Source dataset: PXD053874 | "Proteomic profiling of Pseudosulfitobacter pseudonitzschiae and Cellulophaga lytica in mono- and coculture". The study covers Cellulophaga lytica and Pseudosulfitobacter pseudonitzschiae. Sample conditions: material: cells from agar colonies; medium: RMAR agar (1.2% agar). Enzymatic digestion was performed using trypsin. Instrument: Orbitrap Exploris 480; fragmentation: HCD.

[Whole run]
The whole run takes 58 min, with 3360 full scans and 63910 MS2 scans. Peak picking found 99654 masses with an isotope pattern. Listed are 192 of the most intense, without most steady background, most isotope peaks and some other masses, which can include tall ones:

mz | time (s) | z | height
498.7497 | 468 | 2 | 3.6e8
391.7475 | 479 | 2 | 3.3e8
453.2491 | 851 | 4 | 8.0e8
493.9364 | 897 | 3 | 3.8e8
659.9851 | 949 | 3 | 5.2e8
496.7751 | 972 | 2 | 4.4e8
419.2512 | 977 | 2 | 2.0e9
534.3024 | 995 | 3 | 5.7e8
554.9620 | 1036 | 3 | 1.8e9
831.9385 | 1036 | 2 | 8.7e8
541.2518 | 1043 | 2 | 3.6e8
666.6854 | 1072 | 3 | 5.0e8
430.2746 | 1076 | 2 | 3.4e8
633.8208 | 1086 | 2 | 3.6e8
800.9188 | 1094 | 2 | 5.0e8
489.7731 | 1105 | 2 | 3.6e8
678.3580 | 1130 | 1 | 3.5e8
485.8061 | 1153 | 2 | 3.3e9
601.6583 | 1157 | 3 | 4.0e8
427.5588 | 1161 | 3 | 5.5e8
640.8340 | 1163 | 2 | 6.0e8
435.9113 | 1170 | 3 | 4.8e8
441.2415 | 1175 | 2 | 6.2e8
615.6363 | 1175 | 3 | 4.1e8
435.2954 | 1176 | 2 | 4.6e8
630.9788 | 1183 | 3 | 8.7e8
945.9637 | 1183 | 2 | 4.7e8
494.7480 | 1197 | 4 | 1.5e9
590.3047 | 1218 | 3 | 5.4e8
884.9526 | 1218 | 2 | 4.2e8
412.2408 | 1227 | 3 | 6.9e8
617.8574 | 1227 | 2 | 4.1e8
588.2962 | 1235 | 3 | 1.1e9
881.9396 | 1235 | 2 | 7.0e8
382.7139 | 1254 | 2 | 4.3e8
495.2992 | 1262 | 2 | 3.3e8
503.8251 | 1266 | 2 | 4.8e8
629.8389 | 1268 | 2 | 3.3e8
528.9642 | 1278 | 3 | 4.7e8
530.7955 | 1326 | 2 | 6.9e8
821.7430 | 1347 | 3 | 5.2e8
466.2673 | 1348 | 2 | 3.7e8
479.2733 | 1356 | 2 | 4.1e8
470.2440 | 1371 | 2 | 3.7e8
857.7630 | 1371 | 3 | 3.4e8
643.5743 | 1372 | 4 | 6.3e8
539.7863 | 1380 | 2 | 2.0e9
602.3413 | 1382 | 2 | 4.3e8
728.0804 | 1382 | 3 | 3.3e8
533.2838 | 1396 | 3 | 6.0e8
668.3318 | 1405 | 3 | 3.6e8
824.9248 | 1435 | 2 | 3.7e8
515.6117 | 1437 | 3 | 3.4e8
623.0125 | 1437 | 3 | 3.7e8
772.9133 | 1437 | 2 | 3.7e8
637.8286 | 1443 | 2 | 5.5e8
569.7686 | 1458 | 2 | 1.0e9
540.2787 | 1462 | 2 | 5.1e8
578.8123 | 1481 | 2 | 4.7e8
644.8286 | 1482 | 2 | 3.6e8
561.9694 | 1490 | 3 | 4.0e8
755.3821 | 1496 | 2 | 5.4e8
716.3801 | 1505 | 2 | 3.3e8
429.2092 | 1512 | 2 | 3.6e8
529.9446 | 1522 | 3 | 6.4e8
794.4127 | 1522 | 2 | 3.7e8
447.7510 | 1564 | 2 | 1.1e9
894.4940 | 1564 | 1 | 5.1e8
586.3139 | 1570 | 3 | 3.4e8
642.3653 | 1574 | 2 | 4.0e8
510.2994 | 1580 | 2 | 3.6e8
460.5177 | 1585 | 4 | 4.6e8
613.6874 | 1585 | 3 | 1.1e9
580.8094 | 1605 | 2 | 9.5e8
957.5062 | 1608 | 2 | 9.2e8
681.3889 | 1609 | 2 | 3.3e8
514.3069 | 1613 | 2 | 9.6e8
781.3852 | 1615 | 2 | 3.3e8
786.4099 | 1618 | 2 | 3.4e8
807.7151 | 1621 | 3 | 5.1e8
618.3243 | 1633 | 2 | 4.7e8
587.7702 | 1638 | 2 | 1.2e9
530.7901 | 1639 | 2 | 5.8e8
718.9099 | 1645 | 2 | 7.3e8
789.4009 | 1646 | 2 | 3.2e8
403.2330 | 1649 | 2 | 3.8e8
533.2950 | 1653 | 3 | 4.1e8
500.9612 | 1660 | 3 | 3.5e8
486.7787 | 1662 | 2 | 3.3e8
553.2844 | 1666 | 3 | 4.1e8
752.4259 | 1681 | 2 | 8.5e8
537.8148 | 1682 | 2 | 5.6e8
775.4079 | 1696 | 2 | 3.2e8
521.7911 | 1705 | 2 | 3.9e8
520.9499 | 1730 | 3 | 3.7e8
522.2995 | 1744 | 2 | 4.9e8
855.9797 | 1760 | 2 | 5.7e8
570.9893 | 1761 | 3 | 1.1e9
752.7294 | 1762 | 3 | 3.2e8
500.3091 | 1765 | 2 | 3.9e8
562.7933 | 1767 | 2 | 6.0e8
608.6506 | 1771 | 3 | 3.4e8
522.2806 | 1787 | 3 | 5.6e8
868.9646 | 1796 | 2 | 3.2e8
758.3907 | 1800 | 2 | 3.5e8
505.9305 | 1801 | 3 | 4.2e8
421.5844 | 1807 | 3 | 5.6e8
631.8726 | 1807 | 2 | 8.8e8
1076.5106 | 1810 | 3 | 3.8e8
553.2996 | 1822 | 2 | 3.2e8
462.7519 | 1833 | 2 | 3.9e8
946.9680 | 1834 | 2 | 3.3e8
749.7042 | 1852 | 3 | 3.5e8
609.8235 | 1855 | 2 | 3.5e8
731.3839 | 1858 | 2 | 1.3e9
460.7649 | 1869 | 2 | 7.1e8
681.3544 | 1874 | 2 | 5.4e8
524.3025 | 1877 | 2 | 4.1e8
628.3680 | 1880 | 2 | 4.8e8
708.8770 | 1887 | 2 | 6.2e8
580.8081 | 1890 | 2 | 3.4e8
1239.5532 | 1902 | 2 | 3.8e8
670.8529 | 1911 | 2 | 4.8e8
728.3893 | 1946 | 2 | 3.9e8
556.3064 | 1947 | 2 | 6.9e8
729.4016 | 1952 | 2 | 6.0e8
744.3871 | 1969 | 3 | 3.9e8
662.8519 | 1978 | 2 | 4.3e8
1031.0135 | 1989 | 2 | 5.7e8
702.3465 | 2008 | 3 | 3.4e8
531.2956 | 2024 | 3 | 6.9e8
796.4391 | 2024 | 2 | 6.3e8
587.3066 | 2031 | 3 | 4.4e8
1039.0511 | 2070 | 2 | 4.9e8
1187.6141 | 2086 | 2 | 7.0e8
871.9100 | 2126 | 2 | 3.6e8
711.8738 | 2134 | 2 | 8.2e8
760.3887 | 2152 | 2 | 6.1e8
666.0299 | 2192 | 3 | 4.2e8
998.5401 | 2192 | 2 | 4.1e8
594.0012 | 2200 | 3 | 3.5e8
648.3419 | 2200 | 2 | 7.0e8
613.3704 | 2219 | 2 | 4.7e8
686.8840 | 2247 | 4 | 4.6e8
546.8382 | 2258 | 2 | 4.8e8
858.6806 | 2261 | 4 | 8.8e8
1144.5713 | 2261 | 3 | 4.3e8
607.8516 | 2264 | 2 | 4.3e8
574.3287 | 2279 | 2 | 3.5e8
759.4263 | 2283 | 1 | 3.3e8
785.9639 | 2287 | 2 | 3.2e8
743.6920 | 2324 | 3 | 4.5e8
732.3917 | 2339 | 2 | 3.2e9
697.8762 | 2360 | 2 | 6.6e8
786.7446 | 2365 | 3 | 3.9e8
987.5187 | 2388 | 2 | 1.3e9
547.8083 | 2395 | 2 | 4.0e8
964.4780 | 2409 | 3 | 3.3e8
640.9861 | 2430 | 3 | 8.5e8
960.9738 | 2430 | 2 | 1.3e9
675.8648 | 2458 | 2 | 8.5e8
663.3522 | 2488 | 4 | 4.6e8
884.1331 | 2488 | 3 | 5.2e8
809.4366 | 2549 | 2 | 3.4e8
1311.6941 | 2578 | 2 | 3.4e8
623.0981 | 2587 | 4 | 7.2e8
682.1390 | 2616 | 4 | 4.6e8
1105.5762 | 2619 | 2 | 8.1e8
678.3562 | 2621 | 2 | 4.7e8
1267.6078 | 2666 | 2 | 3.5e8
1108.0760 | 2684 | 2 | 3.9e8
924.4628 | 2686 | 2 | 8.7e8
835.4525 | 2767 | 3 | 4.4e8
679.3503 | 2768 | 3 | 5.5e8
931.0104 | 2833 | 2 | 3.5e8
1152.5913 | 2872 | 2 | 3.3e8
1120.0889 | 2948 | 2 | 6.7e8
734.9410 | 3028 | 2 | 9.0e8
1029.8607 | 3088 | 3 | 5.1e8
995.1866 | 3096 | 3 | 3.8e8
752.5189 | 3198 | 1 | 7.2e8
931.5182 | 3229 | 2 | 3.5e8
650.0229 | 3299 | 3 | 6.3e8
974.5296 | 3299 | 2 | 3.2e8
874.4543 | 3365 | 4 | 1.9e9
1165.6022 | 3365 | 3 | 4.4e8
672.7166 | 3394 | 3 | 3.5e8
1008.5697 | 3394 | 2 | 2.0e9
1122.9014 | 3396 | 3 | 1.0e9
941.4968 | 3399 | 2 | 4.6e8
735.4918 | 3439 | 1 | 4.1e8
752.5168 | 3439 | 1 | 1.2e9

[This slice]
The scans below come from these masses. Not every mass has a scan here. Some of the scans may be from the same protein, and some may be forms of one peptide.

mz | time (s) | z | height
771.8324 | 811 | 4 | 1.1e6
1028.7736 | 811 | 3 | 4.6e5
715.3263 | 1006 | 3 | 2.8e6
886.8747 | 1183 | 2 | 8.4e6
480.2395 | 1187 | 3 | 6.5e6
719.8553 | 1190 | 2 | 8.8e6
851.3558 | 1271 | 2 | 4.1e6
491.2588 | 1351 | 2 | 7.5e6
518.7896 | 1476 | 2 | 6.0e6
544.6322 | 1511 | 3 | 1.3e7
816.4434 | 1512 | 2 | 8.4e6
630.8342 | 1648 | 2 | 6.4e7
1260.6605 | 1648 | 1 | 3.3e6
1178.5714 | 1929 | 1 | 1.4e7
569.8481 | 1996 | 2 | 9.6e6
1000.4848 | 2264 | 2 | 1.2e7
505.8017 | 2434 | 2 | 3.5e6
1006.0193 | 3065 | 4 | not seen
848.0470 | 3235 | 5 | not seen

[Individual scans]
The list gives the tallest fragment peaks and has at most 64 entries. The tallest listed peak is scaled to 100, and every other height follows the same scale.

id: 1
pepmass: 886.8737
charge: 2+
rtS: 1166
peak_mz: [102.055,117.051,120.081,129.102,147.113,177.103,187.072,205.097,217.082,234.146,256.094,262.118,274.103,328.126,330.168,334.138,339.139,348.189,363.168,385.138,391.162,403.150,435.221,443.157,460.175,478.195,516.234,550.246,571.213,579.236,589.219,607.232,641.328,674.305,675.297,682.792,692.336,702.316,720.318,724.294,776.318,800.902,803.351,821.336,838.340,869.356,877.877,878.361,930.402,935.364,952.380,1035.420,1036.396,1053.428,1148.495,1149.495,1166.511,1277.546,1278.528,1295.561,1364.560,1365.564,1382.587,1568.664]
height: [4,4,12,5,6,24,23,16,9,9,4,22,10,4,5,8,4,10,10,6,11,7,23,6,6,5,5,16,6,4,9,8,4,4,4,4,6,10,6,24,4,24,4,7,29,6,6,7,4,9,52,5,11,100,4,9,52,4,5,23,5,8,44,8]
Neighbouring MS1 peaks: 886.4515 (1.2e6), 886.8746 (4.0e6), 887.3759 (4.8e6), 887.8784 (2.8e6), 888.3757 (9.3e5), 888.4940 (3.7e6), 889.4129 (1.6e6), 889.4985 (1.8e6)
Assigned peaks:
ion	m/z
y1 +K	147.113
y2 +S	234.146
y3 +N	348.189
y4 +S	435.221
y5 +D	550.246
y6 +C[+71.0371]	724.294
y7 +N	838.340
y8 +N	952.380
y9 +T	1053.428
y10 +L	1166.511
y11 +E	1295.561
y12 +S	1382.587
y14 +GE	1568.664
b2 +GF	205.097
b3 +G	262.118
b4 +E	391.162
b5 +S	478.195
b6 +E	607.232
b7 +L	720.318
y1-H2O	129.102
y9-H2O	1035.420
y9-NH3	1036.396
y10-H2O	1148.495
y10-NH3	1149.495
y11-H2O	1277.546
y11-NH3	1278.528
y12-NH3	1365.564
y12-H2O²⁺	682.792
y14-NH3²⁺	776.318
b7-H2O	702.316
b8-H2O	803.351
a2	177.103
a4	363.168
parent-H2O²⁺	877.877
parent-NH3²⁺	878.361
GE internal	187.072
ES internal	217.082
GES-H2O internal	256.094
GES internal	274.103
SEL internal	330.168
FGE internal	334.138
immonium E	102.055
immonium F	120.081
Sequence: GFGESELTNNC[+71.0371]DSNSK
Estimated confidence: 90%
Source protein: OmpA/MotB domain protein (Celly_0087, F0RFW2)

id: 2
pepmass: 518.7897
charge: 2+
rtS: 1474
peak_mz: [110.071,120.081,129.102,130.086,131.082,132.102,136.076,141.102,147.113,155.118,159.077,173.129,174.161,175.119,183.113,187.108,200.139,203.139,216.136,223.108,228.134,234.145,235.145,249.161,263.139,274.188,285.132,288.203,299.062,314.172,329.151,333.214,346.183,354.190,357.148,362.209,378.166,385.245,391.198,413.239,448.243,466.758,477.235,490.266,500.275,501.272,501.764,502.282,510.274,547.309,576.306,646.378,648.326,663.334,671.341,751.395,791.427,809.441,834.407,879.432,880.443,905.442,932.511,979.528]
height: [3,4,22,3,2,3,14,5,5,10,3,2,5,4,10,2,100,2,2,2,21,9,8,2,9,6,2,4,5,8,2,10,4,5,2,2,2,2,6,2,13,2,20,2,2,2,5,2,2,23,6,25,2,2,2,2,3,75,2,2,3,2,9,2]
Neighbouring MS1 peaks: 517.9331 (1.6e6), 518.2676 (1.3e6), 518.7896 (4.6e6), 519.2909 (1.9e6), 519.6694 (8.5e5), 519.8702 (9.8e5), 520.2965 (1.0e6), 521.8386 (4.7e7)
Assigned peaks:
ion	m/z
y1 +K	147.113
y2 +S	234.145
y3 +V	333.214
y4 +D	448.243
y5 +V	547.309
y6 +V	646.378
y7 +Y	809.441
b2 +NI	228.134
b3 +Y	391.198
b4 +V	490.266
y1-H2O	129.102
y1-NH3	130.086
y2-H2O	216.136
y7-H2O	791.427
a2	200.139
parent-NH3²⁺	510.274
VS internal	187.108
YV-CO internal	235.145
YV internal	263.139
VVD internal	314.172
YVV internal	362.209
VVDV internal	413.239
YVVD internal	477.235
immonium Y	136.076
Sequence: NIYVVDVSK
Estimated confidence: 99%
Source protein: Thiopurine S-methyltransferase (Celly_3188, F0REJ0)

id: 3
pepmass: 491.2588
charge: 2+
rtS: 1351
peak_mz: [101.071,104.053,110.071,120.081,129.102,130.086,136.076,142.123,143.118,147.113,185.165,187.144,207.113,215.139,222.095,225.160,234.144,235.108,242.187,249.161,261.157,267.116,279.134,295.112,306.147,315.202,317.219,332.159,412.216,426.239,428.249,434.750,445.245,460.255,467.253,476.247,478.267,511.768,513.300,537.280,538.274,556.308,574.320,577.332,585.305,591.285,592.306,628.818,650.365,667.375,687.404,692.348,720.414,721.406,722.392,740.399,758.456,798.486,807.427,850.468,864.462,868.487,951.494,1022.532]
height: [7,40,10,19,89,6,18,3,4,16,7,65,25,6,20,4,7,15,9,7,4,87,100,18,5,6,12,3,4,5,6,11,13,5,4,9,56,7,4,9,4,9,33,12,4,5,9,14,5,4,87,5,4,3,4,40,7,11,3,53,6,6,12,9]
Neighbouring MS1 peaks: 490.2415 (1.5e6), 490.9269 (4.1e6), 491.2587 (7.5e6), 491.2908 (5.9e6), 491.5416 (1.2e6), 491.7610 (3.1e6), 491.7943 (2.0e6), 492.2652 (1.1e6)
Assigned peaks:
ion	m/z
y1 +K	147.113
y3 +GL	317.219
y5 +EQ	574.320
y6 +I	687.404
y7 +Y	850.468
b2 +MY	295.112
y1-H2O	129.102
y1-NH3	130.086
y2-H2O	242.187
y4-NH3	428.249
y5-H2O	556.308
a2	267.116
immonium Q	101.071
immonium M	104.053
immonium Y	136.076
Sequence: MYIEQGLK
Estimated confidence: 99%
Source protein: Abortive infection protein (Celly_2695, F0RAE9)
Probable second peptide in the scan: TISFASGSKFPSGGK, 3+, precursor 490.93. Ions: b2 215.139, y3 261.157, y5 445.245, y6 592.306, y9 864.462, y10 951.494, y11 1022.532

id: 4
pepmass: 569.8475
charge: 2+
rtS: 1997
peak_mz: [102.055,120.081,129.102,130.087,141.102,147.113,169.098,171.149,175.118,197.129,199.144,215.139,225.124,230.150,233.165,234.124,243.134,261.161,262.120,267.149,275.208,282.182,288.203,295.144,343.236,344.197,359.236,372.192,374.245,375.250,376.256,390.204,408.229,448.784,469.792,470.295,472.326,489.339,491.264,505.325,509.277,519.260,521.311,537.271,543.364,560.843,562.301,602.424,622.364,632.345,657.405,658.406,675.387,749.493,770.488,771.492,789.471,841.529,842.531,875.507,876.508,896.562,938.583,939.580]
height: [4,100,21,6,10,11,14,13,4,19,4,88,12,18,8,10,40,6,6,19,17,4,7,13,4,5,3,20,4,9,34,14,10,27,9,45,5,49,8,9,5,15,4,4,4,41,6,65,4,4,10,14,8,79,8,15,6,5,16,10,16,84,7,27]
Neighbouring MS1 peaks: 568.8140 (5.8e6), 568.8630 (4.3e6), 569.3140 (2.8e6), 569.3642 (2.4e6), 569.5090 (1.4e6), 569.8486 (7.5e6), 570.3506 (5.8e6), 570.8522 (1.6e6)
Assigned peaks:
ion	m/z
y1 +K	147.113
y2 +K	275.208
y3 +T	376.256
y4 +I	489.339
y5 +I	602.424
y6 +F	749.493
y6²⁺	375.250
y7 +F	896.562
y7²⁺	448.784
y8²⁺ +L	505.325
b2 +EL	243.134
b3 +F	390.204
b4 +F	537.271
y1-H2O	129.102
y1-NH3	130.087
b2-H2O	225.124
b3-H2O	372.192
b4-H2O	519.260
b5-H2O	632.345
a1	102.055
a2	215.139
a4	509.277
parent-H2O²⁺	560.843
TK internal	230.150
LF-CO internal	233.165
LF internal	261.161
FF-CO internal	267.149
FF internal	295.144
ITK internal	343.236
FII internal	374.245
LFF internal	408.229
LFFI internal	521.311
immonium F	120.081
Sequence: ELFFIITKK
Estimated confidence: 99%
Source protein: Thiopurine S-methyltransferase (Celly_3188, F0REJ0)
Probable second peptide in the scan: VVPALNAIALR, 2+, precursor 568.86. Ions: y1 175.118, b2 199.144, y2 288.203, y4 472.326, y5 543.364, y6 657.405, y7 770.488, y8 841.529, y9 938.583

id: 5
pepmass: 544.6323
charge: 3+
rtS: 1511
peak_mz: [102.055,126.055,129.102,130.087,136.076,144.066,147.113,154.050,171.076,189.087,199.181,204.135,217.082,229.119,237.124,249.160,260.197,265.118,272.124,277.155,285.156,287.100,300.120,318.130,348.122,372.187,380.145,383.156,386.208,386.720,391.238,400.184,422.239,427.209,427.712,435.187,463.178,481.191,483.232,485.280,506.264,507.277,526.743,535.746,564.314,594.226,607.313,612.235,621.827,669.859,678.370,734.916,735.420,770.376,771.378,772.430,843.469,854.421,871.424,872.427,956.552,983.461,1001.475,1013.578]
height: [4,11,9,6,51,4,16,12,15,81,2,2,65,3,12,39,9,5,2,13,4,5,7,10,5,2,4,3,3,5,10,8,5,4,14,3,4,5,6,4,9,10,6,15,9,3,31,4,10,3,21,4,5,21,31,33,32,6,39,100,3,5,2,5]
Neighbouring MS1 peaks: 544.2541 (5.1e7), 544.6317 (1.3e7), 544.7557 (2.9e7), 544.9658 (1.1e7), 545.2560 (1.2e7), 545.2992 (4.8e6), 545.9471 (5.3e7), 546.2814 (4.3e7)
Assigned peaks:
ion	m/z
y1 +K	147.113
y2 +G	204.135
y7	772.430
y7²⁺	386.720
y8 +A	843.469
y8²⁺	422.239
y9 +I	956.552
y10 +G	1013.578
y11²⁺ +N	564.314
y13²⁺ +LD	678.370
y14²⁺ +L	734.916
b2 +YL	277.155
b11²⁺	621.827
y1-H2O	129.102
y1-NH3	130.087
y13-NH3²⁺	669.859
a2	249.160
NGI internal	285.156
DNG internal	287.100
LDNG internal	400.184
immonium E	102.055
immonium Y	136.076
y14²⁺ isotope	735.420
Sequence: YLLDNGIAPERVSGK
Estimated confidence: 99%
Source protein: OmpA/MotB domain protein (Celly_0087, F0RFW2)
Probable second peptide in the scan: SETYTDMLK, 2+, precursor 544.25. Ions: b2 217.082, y2 260.197, b3 318.130, y3 391.238, b4 481.191, y4 506.264, y5 607.313, y6 770.376, y7 871.424

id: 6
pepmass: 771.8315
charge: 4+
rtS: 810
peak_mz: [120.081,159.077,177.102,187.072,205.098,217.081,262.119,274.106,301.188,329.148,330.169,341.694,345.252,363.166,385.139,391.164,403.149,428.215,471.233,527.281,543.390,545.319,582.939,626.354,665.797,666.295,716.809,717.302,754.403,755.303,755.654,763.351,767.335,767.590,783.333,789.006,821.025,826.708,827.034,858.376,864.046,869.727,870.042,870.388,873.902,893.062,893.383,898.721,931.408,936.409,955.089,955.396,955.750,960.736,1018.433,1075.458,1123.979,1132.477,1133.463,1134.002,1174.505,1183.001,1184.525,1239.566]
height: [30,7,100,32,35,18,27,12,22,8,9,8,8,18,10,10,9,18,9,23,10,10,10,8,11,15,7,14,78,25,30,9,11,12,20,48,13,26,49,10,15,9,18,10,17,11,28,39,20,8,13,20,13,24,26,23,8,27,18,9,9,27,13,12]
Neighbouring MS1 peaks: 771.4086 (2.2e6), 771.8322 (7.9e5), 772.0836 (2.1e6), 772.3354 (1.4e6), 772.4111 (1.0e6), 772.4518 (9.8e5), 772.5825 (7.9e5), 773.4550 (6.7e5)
Relative to scan 1, this peptide measures about 1311.56 Da heavier. Recurring here: scan 1's b2, b3 and b4.
Assigned peaks:
ion	m/z
y4	545.319
y5²⁺ +H	341.694
y10²⁺	665.797
y14²⁺	873.902
y14³⁺	582.939
y15²⁺ +D	931.408
y16²⁺ +C[+71.0371]	1018.433
y17²⁺ +N	1075.458
y17³⁺	717.302
y18²⁺ +N	1132.477
y19²⁺ +T	1183.001
y19³⁺	789.006
y20³⁺ +L	826.708
y21³⁺ +E	869.727
y22³⁺ +S	898.721
y24³⁺ +GE	960.736
b2 +GF	205.098
b3 +G	262.119
b4 +E	391.164
y18-NH3²⁺	1123.979
y19-NH3²⁺	1174.505
a2	177.102
a4	363.166
parent-H2O⁴⁺	767.335
GE-CO internal	159.077
GE internal	187.072
ES internal	217.081
GES internal	274.106
SEL internal	330.169
GESE internal	403.149
immonium F	120.081
y10²⁺ isotope	666.295
parent-H2O⁴⁺ isotope	767.590
Sequence: GFGESELTNNC[+71.0371]DSNSKC[+71.0371]SEEEHQKNR
Estimated confidence: 90%
Source protein: OmpA/MotB domain protein (Celly_0087, F0RFW2)

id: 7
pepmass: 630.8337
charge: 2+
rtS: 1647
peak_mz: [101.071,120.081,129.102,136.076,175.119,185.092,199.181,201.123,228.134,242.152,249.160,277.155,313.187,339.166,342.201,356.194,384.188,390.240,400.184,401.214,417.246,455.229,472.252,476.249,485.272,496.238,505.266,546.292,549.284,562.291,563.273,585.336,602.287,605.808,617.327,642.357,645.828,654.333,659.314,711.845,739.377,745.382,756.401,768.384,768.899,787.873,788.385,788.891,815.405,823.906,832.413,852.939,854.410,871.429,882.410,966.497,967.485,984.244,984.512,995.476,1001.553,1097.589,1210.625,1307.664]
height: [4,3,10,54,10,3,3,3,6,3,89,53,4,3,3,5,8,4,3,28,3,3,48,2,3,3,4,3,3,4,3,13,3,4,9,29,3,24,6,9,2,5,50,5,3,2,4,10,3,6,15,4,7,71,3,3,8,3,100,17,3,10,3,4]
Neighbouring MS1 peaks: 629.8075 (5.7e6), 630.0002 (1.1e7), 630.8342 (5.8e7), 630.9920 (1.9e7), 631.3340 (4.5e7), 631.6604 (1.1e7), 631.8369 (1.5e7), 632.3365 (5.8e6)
Against scan 5, the neutral mass is about 371.22 Da lighter. Recurring here: scan 5's b2. Moved by the same mass: that scan's y7 to 401.214 (y3 here), y8 to 472.252 (y4 here), y9 to 585.336 (y5 here), y10 to 642.357 (y6 here).
Assigned peaks:
ion	m/z
y1 +R	175.119
y3 +PE	401.214
y4 +A	472.252
y5 +I	585.336
y6 +G	642.357
y7 +N	756.401
y8 +D	871.429
y9 +L	984.512
y10 +L	1097.589
b2 +YL	277.155
b3 +L	390.240
b4 +D	505.266
y3-NH3	384.188
y4-NH3	455.229
y7-NH3	739.377
y9-H2O	966.497
y9-NH3	967.485
b5-NH3	602.287
a2	249.160
GIA internal	242.152
LLD internal	342.201
LDNG internal	400.184
immonium Y	136.076
Sequence: YLLDNGIAPER
Estimated confidence: 99%
Source protein: OmpA/MotB domain protein (Celly_0087, F0RFW2)
Probable second peptide in the scan: GGIQLDPSKYSQAELER, 3+, precursor 630.99. Ions: b3 228.134, b4 356.194, y3 417.246, y4 546.292, y5 617.327, y6 745.382, b8 768.384, y7 832.413, y8 995.476, y11 1307.664

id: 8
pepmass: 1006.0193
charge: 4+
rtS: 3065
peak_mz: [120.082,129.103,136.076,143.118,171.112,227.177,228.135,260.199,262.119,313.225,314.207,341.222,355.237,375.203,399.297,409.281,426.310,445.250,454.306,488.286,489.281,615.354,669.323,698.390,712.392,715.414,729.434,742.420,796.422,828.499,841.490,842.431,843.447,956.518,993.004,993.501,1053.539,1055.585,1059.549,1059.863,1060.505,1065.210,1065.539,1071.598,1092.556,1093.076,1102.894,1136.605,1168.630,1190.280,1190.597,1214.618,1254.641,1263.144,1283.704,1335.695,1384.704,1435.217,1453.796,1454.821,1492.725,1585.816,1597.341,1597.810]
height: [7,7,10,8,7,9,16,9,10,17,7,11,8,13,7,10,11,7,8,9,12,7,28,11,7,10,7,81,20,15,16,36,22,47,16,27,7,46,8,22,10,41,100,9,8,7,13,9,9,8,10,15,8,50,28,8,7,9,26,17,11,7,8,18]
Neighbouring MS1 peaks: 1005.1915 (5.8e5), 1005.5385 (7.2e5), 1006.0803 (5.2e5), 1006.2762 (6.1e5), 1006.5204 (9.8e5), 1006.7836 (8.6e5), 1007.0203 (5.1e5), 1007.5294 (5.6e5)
Assigned peaks:
ion	m/z
y2 +IK	260.199
y6	796.422
y8 +FK	1071.598
y10 +TY	1335.695
y18²⁺	1092.556
y20²⁺ +PF	1214.618
y21²⁺ +P	1263.144
y21³⁺	842.431
y23²⁺ +NE	1384.704
y24²⁺ +T	1435.217
y27³⁺ +PLN	1065.210
y28³⁺ +I	1102.894
b2 +VA	171.112
b3 +G	228.135
b4 +L	341.222
b5 +L	454.306
b7 +FN	715.414
b8 +I	828.499
b33³⁺	1254.641
y1-H2O	129.103
b7-NH3	698.390
a2	143.118
a4	313.225
a5	426.310
FGG internal	262.119
AGLL internal	355.237
LFN internal	375.203
LLFN internal	488.286
PLNTNE internal	669.323
immonium F	120.082
immonium Y	136.076
y27³⁺ isotope	1065.539
Sequence: VAGLLFNIPLNTNEPPFGGSKNEYLTYFKPYFEIK
Estimated confidence: 90%
Source protein: Thiopurine S-methyltransferase (Celly_3188, F0REJ0)
Probable second peptide in the scan: LISLMGLDIVDVPGVTVNR, 2+, precursor 1006.07. Ions: b2 227.177, b3 314.207, y4 489.281, b6 615.354, y7 742.420, y8 841.490, y9 956.518, y10 1055.585, y12 1283.704, y14 1453.796

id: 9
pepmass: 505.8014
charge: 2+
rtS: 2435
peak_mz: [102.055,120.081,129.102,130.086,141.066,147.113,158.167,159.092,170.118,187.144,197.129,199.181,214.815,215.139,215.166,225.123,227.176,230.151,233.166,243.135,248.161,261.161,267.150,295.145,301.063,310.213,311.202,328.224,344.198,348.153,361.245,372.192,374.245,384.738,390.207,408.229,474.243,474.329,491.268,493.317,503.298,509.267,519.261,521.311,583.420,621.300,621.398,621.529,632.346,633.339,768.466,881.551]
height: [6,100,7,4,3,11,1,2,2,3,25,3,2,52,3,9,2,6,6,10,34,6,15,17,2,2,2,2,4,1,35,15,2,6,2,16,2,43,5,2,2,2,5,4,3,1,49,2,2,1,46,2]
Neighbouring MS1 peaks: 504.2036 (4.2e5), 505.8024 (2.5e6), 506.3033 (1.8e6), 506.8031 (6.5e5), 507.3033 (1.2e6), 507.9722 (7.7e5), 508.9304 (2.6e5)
Compared with scan 4, this peptide measures about 128.09 Da lighter. Shared peaks include scan 4's b2, b3 and y1. Moved by the same mass, divided by the ion's charge: scan 4's y3 to 248.161 (y2 here), y4 to 361.245 (y3 here), y5 to 474.329 (y4 here), y6 to 621.398 (y5 here), y6²⁺ to 311.202 (y5²⁺ here).
Assigned peaks:
ion	m/z
y1 +K	147.113
y2 +T	248.161
y3 +I	361.245
y4 +I	474.329
y5 +F	621.398
y5²⁺	311.202
y6 +F	768.466
y6²⁺	384.738
y7 +L	881.551
b2 +EL	243.135
b3 +F	390.207
y1-H2O	129.102
y1-NH3	130.086
y2-H2O	230.151
b2-H2O	225.123
b3-H2O	372.192
b4-H2O	519.261
b5-H2O	632.346
a1	102.055
a2	215.139
II-CO internal	199.181
II internal	227.176
LF-CO internal	233.166
LF internal	261.161
FF-CO internal	267.150
FF internal	295.145
IIT-H2O internal	310.213
IIT internal	328.224
FII internal	374.245
LFF internal	408.229
LFFI internal	521.311
immonium F	120.081
Sequence: ELFFIITK
Estimated confidence: 99%
Source protein: Thiopurine S-methyltransferase (Celly_3188, F0REJ0)

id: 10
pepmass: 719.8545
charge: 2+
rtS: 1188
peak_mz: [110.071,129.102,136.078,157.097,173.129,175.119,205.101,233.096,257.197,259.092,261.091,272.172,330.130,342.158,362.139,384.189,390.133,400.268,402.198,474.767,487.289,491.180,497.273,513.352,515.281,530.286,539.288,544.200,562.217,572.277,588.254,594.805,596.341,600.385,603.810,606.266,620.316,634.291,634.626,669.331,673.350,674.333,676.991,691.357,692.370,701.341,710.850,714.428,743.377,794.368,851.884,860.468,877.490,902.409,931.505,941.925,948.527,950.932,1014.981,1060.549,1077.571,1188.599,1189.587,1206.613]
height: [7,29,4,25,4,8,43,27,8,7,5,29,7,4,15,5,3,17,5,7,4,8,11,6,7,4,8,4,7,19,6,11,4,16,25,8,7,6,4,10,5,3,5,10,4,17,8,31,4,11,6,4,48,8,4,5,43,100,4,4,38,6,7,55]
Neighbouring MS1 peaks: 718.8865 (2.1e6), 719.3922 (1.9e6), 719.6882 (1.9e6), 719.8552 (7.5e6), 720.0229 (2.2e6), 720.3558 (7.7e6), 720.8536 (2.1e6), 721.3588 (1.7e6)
Assigned peaks:
ion	m/z
y1 +R	175.119
y2 +P	272.172
y3 +K	400.268
y4 +I	513.352
y5 +S	600.385
y6 +N	714.428
y7 +Y	877.490
y8 +A	948.527
y8²⁺	474.767
y9 +E	1077.571
y9²⁺	539.288
y10 +E	1206.613
y10²⁺	603.810
y11²⁺ +M	669.331
b2 +TM	233.096
b3 +E	362.139
b4 +E	491.180
b5 +A	562.217
y7-NH3	860.468
y8-NH3	931.505
y9-NH3	1060.549
y9-H2O²⁺	530.286
y10-H2O	1188.599
y10-NH3	1189.587
y10-H2O²⁺	594.805
a2	205.101
parent-H2O²⁺	710.850
EE internal	259.092
ME internal	261.091
EEA internal	330.130
MEE internal	390.133
immonium Y	136.078
Sequence: TMEEAYNSIKPR
Estimated confidence: 99%
Source protein: Thiopurine S-methyltransferase (Celly_3188, F0REJ0)

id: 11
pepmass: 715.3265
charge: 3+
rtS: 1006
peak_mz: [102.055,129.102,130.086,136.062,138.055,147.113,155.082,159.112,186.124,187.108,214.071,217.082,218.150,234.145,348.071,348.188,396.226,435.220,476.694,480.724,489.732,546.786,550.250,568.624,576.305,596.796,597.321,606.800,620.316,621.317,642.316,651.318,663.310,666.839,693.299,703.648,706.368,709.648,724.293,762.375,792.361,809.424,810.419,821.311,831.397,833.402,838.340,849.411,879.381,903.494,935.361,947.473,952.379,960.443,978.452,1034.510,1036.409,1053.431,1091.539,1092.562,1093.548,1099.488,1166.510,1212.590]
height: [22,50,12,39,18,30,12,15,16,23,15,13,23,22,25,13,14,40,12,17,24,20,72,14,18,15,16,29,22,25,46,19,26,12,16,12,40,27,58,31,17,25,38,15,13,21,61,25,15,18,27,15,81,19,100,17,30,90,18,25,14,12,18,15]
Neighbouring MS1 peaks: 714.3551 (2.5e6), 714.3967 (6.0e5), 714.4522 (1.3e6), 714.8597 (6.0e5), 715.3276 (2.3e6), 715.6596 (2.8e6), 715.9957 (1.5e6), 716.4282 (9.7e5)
Relative to scan 1, this peptide measures about 371.22 Da heavier. The peaks in common include that scan's y3, y4, y5, y6, y7, y8, y9 and y10. Shifted by that mass: that scan's b4 to 762.375 (b8 here), b5 to 849.411 (b9 here), b6 to 978.452 (b10 here), b7 to 1091.539 (b11 here).
Assigned peaks:
ion	m/z
y1 +K	147.113
y2 +S	234.145
y3 +N	348.188
y4 +S	435.220
y5 +D	550.250
y6 +C[+71.0371]	724.293
y7 +N	838.340
y8 +N	952.379
y8²⁺	476.694
y9 +T	1053.431
y10 +L	1166.510
b2 +VS	187.108
b8	762.375
b9 +S	849.411
b10 +E	978.452
b10²⁺	489.732
b11 +L	1091.539
b12²⁺ +T	596.796
y1-H2O	129.102
y1-NH3	130.086
y7-NH3	821.311
y8-NH3	935.361
y9-NH3	1036.409
b9-H2O	831.397
b10-H2O	960.443
b10-H2O²⁺	480.724
a2	159.112
parent-NH3³⁺	709.648
GK internal	186.124
ES internal	217.082
immonium E	102.055
Sequence: VSGKGFGESELTNNC[+71.0371]DSNSK
Estimated confidence: 90%
Source protein: OmpA/MotB domain protein (Celly_0087, F0RFW2)

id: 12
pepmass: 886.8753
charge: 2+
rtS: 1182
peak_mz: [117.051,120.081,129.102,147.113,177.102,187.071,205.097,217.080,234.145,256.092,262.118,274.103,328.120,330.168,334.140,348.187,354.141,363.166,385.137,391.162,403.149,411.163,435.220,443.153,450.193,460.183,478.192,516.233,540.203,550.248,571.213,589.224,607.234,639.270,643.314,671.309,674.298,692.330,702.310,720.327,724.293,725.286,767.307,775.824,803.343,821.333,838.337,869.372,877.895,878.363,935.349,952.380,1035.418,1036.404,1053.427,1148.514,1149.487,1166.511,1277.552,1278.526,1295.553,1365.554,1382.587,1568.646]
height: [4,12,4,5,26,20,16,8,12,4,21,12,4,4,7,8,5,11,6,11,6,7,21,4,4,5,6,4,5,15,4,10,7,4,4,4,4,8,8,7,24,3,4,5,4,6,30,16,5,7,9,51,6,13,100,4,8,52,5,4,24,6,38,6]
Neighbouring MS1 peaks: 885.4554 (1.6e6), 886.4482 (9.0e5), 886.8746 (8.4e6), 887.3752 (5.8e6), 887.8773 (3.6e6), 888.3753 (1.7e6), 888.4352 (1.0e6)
Same precursor as scan 1 and at about the same time. Recurring here: that scan's y6, y7, y8, y9, y10, y11, y12 and y14.
Assigned peaks:
ion	m/z
y1 +K	147.113
y2 +S	234.145
y3 +N	348.187
y4 +S	435.220
y5 +D	550.248
y6 +C[+71.0371]	724.293
y7 +N	838.337
y8 +N	952.380
y9 +T	1053.427
y10 +L	1166.511
y11 +E	1295.553
y12 +S	1382.587
y14 +GE	1568.646
b2 +GF	205.097
b3 +G	262.118
b4 +E	391.162
b5 +S	478.192
b6 +E	607.234
b7 +L	720.327
y1-H2O	129.102
y8-NH3	935.349
y9-H2O	1035.418
y9-NH3	1036.404
y10-NH3	1149.487
y11-H2O	1277.552
y11-NH3	1278.526
y11-H2O²⁺	639.270
y12-NH3	1365.554
y14-H2O²⁺	775.824
b5-H2O	460.183
b6-H2O	589.224
b7-H2O	702.310
a2	177.102
a4	363.166
a7	692.330
parent-NH3²⁺	878.363
GE internal	187.071
ES internal	217.080
GES-H2O internal	256.092
GES internal	274.103
SEL internal	330.168
FGE internal	334.140
GESE internal	403.149
immonium F	120.081
Sequence: GFGESELTNNC[+71.0371]DSNSK
Estimated confidence: 90%
Source protein: OmpA/MotB domain protein (Celly_0087, F0RFW2)

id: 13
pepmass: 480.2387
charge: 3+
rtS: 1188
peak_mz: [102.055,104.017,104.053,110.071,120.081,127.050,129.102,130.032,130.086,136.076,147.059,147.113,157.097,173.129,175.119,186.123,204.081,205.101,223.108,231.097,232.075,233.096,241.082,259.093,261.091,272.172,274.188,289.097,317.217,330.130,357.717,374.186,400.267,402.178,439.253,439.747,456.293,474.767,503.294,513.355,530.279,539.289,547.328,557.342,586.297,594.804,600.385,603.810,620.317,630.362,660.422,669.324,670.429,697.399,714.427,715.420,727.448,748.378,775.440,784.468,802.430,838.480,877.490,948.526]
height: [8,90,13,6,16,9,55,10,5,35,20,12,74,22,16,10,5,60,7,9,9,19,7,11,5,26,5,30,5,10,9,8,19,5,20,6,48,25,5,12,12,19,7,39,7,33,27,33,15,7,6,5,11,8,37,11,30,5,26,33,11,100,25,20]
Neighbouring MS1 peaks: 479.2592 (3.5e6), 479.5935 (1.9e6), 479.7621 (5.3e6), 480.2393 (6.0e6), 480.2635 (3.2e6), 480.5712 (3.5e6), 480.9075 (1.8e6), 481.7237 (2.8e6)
Same neutral mass as scan 10, in a different charge state and at about the same time. Shared peaks include that scan's y5, y6, y7, y8, y8²⁺, y9²⁺, y10²⁺ and y11²⁺.
Assigned peaks:
ion	m/z
y1 +R	175.119
y2 +P	272.172
y3 +K	400.267
y4 +I	513.355
y5 +S	600.385
y6 +N	714.427
y6²⁺	357.717
y7 +Y	877.490
y7²⁺	439.253
y8 +A	948.526
y8²⁺	474.767
y9²⁺ +E	539.289
y10²⁺ +E	603.810
y11²⁺ +M	669.324
b2 +TM	233.096
y6-NH3	697.399
y9-H2O²⁺	530.279
y10-H2O²⁺	594.804
a2	205.101
EEA internal	330.130
immonium E	102.055
immonium M	104.053
immonium Y	136.076
Sequence: TMEEAYNSIKPR
Estimated confidence: 99%
Source protein: Thiopurine S-methyltransferase (Celly_3188, F0REJ0)

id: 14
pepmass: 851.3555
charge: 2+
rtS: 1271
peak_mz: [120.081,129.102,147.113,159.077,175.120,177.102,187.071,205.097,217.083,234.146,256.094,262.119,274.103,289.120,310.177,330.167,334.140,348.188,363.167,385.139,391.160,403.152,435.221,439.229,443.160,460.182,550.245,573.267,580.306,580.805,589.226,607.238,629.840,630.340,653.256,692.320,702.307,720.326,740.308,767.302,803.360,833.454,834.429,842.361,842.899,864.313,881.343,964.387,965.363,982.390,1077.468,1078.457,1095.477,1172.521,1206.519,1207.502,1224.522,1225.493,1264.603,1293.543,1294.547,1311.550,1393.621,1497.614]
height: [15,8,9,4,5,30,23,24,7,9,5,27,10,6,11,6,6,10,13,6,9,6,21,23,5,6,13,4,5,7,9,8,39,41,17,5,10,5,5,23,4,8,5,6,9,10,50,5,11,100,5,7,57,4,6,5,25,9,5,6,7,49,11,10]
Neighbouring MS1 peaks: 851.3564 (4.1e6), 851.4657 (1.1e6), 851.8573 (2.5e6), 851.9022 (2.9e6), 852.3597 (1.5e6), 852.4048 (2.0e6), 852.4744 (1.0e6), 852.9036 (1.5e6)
Relative to scan 1, the neutral mass is about 71.04 Da lighter. Shared peaks include that scan's b4, b6, b7, y1, y2, y3, y4 and y5. Shifted by that mass: that scan's y6 to 653.256, y7 to 767.302, y8 to 881.343, y9 to 982.390, y10 to 1095.477.
Assigned peaks:
ion	m/z
y1 +K	147.113
y2 +S	234.146
y3 +N	348.188
y4 +S	435.221
y5 +D	550.245
y6 +C	653.256
y7 +N	767.302
y8 +N	881.343
y9 +T	982.390
y10 +L	1095.477
y11 +E	1224.522
y12 +S	1311.550
y14 +GE	1497.614
b2 +GF	205.097
b3 +G	262.119
b4 +E	391.160
b6 +SE	607.238
b7 +L	720.326
y1-H2O	129.102
y8-NH3	864.313
y9-H2O	964.387
y9-NH3	965.363
y10-H2O	1077.468
y10-NH3	1078.457
y11-H2O	1206.519
y11-NH3	1207.502
y12-H2O	1293.543
y14-H2O²⁺	740.308
b5-H2O	460.182
b6-H2O	589.226
b7-H2O	702.307
b8-H2O	803.360
a2	177.102
a4	363.167
parent-H2O²⁺	842.361
GE-CO internal	159.077
GE internal	187.071
ES internal	217.083
GES-H2O internal	256.094
GES internal	274.103
SEL internal	330.167
FGE internal	334.140
immonium F	120.081
y12-H2O isotope	1294.547
Sequence: GFGESELTNNCDSNSK
Estimated confidence: 90%
Source protein: OmpA/MotB domain protein (Celly_0087, F0RFW2)

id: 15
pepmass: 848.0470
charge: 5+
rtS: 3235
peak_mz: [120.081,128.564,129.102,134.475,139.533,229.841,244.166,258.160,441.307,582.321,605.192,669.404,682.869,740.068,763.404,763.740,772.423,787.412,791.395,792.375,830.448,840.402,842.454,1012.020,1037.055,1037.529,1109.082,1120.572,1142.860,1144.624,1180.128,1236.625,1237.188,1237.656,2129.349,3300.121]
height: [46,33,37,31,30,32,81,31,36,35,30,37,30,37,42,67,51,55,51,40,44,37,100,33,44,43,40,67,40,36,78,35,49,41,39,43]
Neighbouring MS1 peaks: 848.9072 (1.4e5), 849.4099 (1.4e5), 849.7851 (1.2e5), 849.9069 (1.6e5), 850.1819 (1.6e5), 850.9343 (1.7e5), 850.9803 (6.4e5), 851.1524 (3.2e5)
Assigned peaks: no assignments
Sequence: no reliable match

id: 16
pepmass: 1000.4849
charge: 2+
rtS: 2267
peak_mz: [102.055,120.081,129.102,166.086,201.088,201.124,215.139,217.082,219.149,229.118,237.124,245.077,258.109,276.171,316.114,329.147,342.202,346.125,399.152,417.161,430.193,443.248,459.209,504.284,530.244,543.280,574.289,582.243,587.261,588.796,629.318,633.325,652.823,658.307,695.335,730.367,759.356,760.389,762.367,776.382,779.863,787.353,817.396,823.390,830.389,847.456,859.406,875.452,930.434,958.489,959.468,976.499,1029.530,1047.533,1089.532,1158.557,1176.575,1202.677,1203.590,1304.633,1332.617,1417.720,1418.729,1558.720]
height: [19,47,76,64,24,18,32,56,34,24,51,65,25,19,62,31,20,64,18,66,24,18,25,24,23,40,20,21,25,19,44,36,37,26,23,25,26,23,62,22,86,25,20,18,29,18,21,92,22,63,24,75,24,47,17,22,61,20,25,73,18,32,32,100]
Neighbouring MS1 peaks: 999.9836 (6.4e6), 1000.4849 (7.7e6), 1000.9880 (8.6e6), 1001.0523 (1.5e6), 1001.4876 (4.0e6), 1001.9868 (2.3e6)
Assigned peaks:
ion	m/z
y1 +F	166.086
y2 +A	237.124
y5 +TDE	582.243
y6 +L	695.335
y7 +Q	823.390
b4	504.284
b5 +E	633.325
b6 +E	762.367
b7 +L	875.452
b8 +T	976.499
b9 +A	1047.533
b10 +E	1176.575
b10²⁺	588.796
b11 +Q	1304.633
b11²⁺	652.823
b12 +L	1417.720
b14²⁺ +TD	817.396
b8-H2O	958.489
b8-NH3	959.468
b9-H2O	1029.530
b10-H2O	1158.557
a2	219.149
a7	847.456
AE internal	201.088
LT internal	215.139
TD internal	217.082
DE internal	245.077
EQ internal	258.109
FK internal	276.171
DEA internal	316.114
AEQ internal	329.147
TDE internal	346.125
TDEA internal	417.161
TAEQ internal	430.193
LTDE internal	459.209
immonium E	102.055
immonium F	120.081
b12 isotope	1418.729
Sequence: VFKEEELTAEQLTDEAF via the M+1 peak
Estimated confidence: 99%
Source protein: Abortive infection protein (Celly_2695, F0RAE9)

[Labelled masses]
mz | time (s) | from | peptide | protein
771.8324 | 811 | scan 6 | GFGESELTNNC[+71.0371]DSNSKC[+71.0371]SEEEHQKNR | OmpA/MotB domain protein (F0RFW2)
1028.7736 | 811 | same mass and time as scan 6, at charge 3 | GFGESELTNNC[+71.0371]DSNSKC[+71.0371]SEEEHQKNR | OmpA/MotB domain protein (F0RFW2)
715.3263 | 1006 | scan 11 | VSGKGFGESELTNNC[+71.0371]DSNSK | OmpA/MotB domain protein (F0RFW2)
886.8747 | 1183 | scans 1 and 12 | GFGESELTNNC[+71.0371]DSNSK | OmpA/MotB domain protein (F0RFW2)
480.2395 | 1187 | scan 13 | TMEEAYNSIKPR | Thiopurine S-methyltransferase (F0REJ0)
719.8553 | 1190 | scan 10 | TMEEAYNSIKPR | Thiopurine S-methyltransferase (F0REJ0)
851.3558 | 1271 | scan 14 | GFGESELTNNCDSNSK | OmpA/MotB domain protein (F0RFW2)
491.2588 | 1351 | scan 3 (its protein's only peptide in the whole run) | MYIEQGLK | Abortive infection protein (F0RAE9) (rests on one peptide)
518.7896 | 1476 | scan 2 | NIYVVDVSK | Thiopurine S-methyltransferase (F0REJ0)
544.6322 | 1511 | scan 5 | YLLDNGIAPERVSGK | OmpA/MotB domain protein (F0RFW2)
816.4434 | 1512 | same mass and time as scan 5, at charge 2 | YLLDNGIAPERVSGK | OmpA/MotB domain protein (F0RFW2)
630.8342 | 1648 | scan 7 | YLLDNGIAPER | OmpA/MotB domain protein (F0RFW2)
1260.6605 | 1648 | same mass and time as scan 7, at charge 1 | YLLDNGIAPER | OmpA/MotB domain protein (F0RFW2)
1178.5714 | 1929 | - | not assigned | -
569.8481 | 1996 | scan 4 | ELFFIITKK | Thiopurine S-methyltransferase (F0REJ0)
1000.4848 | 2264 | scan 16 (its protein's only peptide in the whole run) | VFKEEELTAEQLTDEAF via the M+1 peak | Abortive infection protein (F0RAE9) (rests on one peptide)
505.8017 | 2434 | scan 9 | ELFFIITK | Thiopurine S-methyltransferase (F0REJ0)
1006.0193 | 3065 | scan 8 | VAGLLFNIPLNTNEPPFGGSKNEYLTYFKPYFEIK | Thiopurine S-methyltransferase (F0REJ0)
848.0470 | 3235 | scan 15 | not assigned | -

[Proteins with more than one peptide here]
- Scans 1, 5, 6, 7, 11, 12 and 14: 5 peptides of OmpA/MotB domain protein (Celly_0087, F0RFW2). These scans cover residues 598-638 of its 647 residues.
- Scans 2, 4, 8, 9, 10 and 13: 5 peptides of Thiopurine S-methyltransferase (Celly_3188, F0REJ0). These scans cover residues 63-71, 135-181 and 185-193 of its 195 residues.
- Scans 3 and 16: 2 peptides of Abortive infection protein (Celly_2695, F0RAE9). These scans cover residues 1-8 and 296-312 of its 312 residues.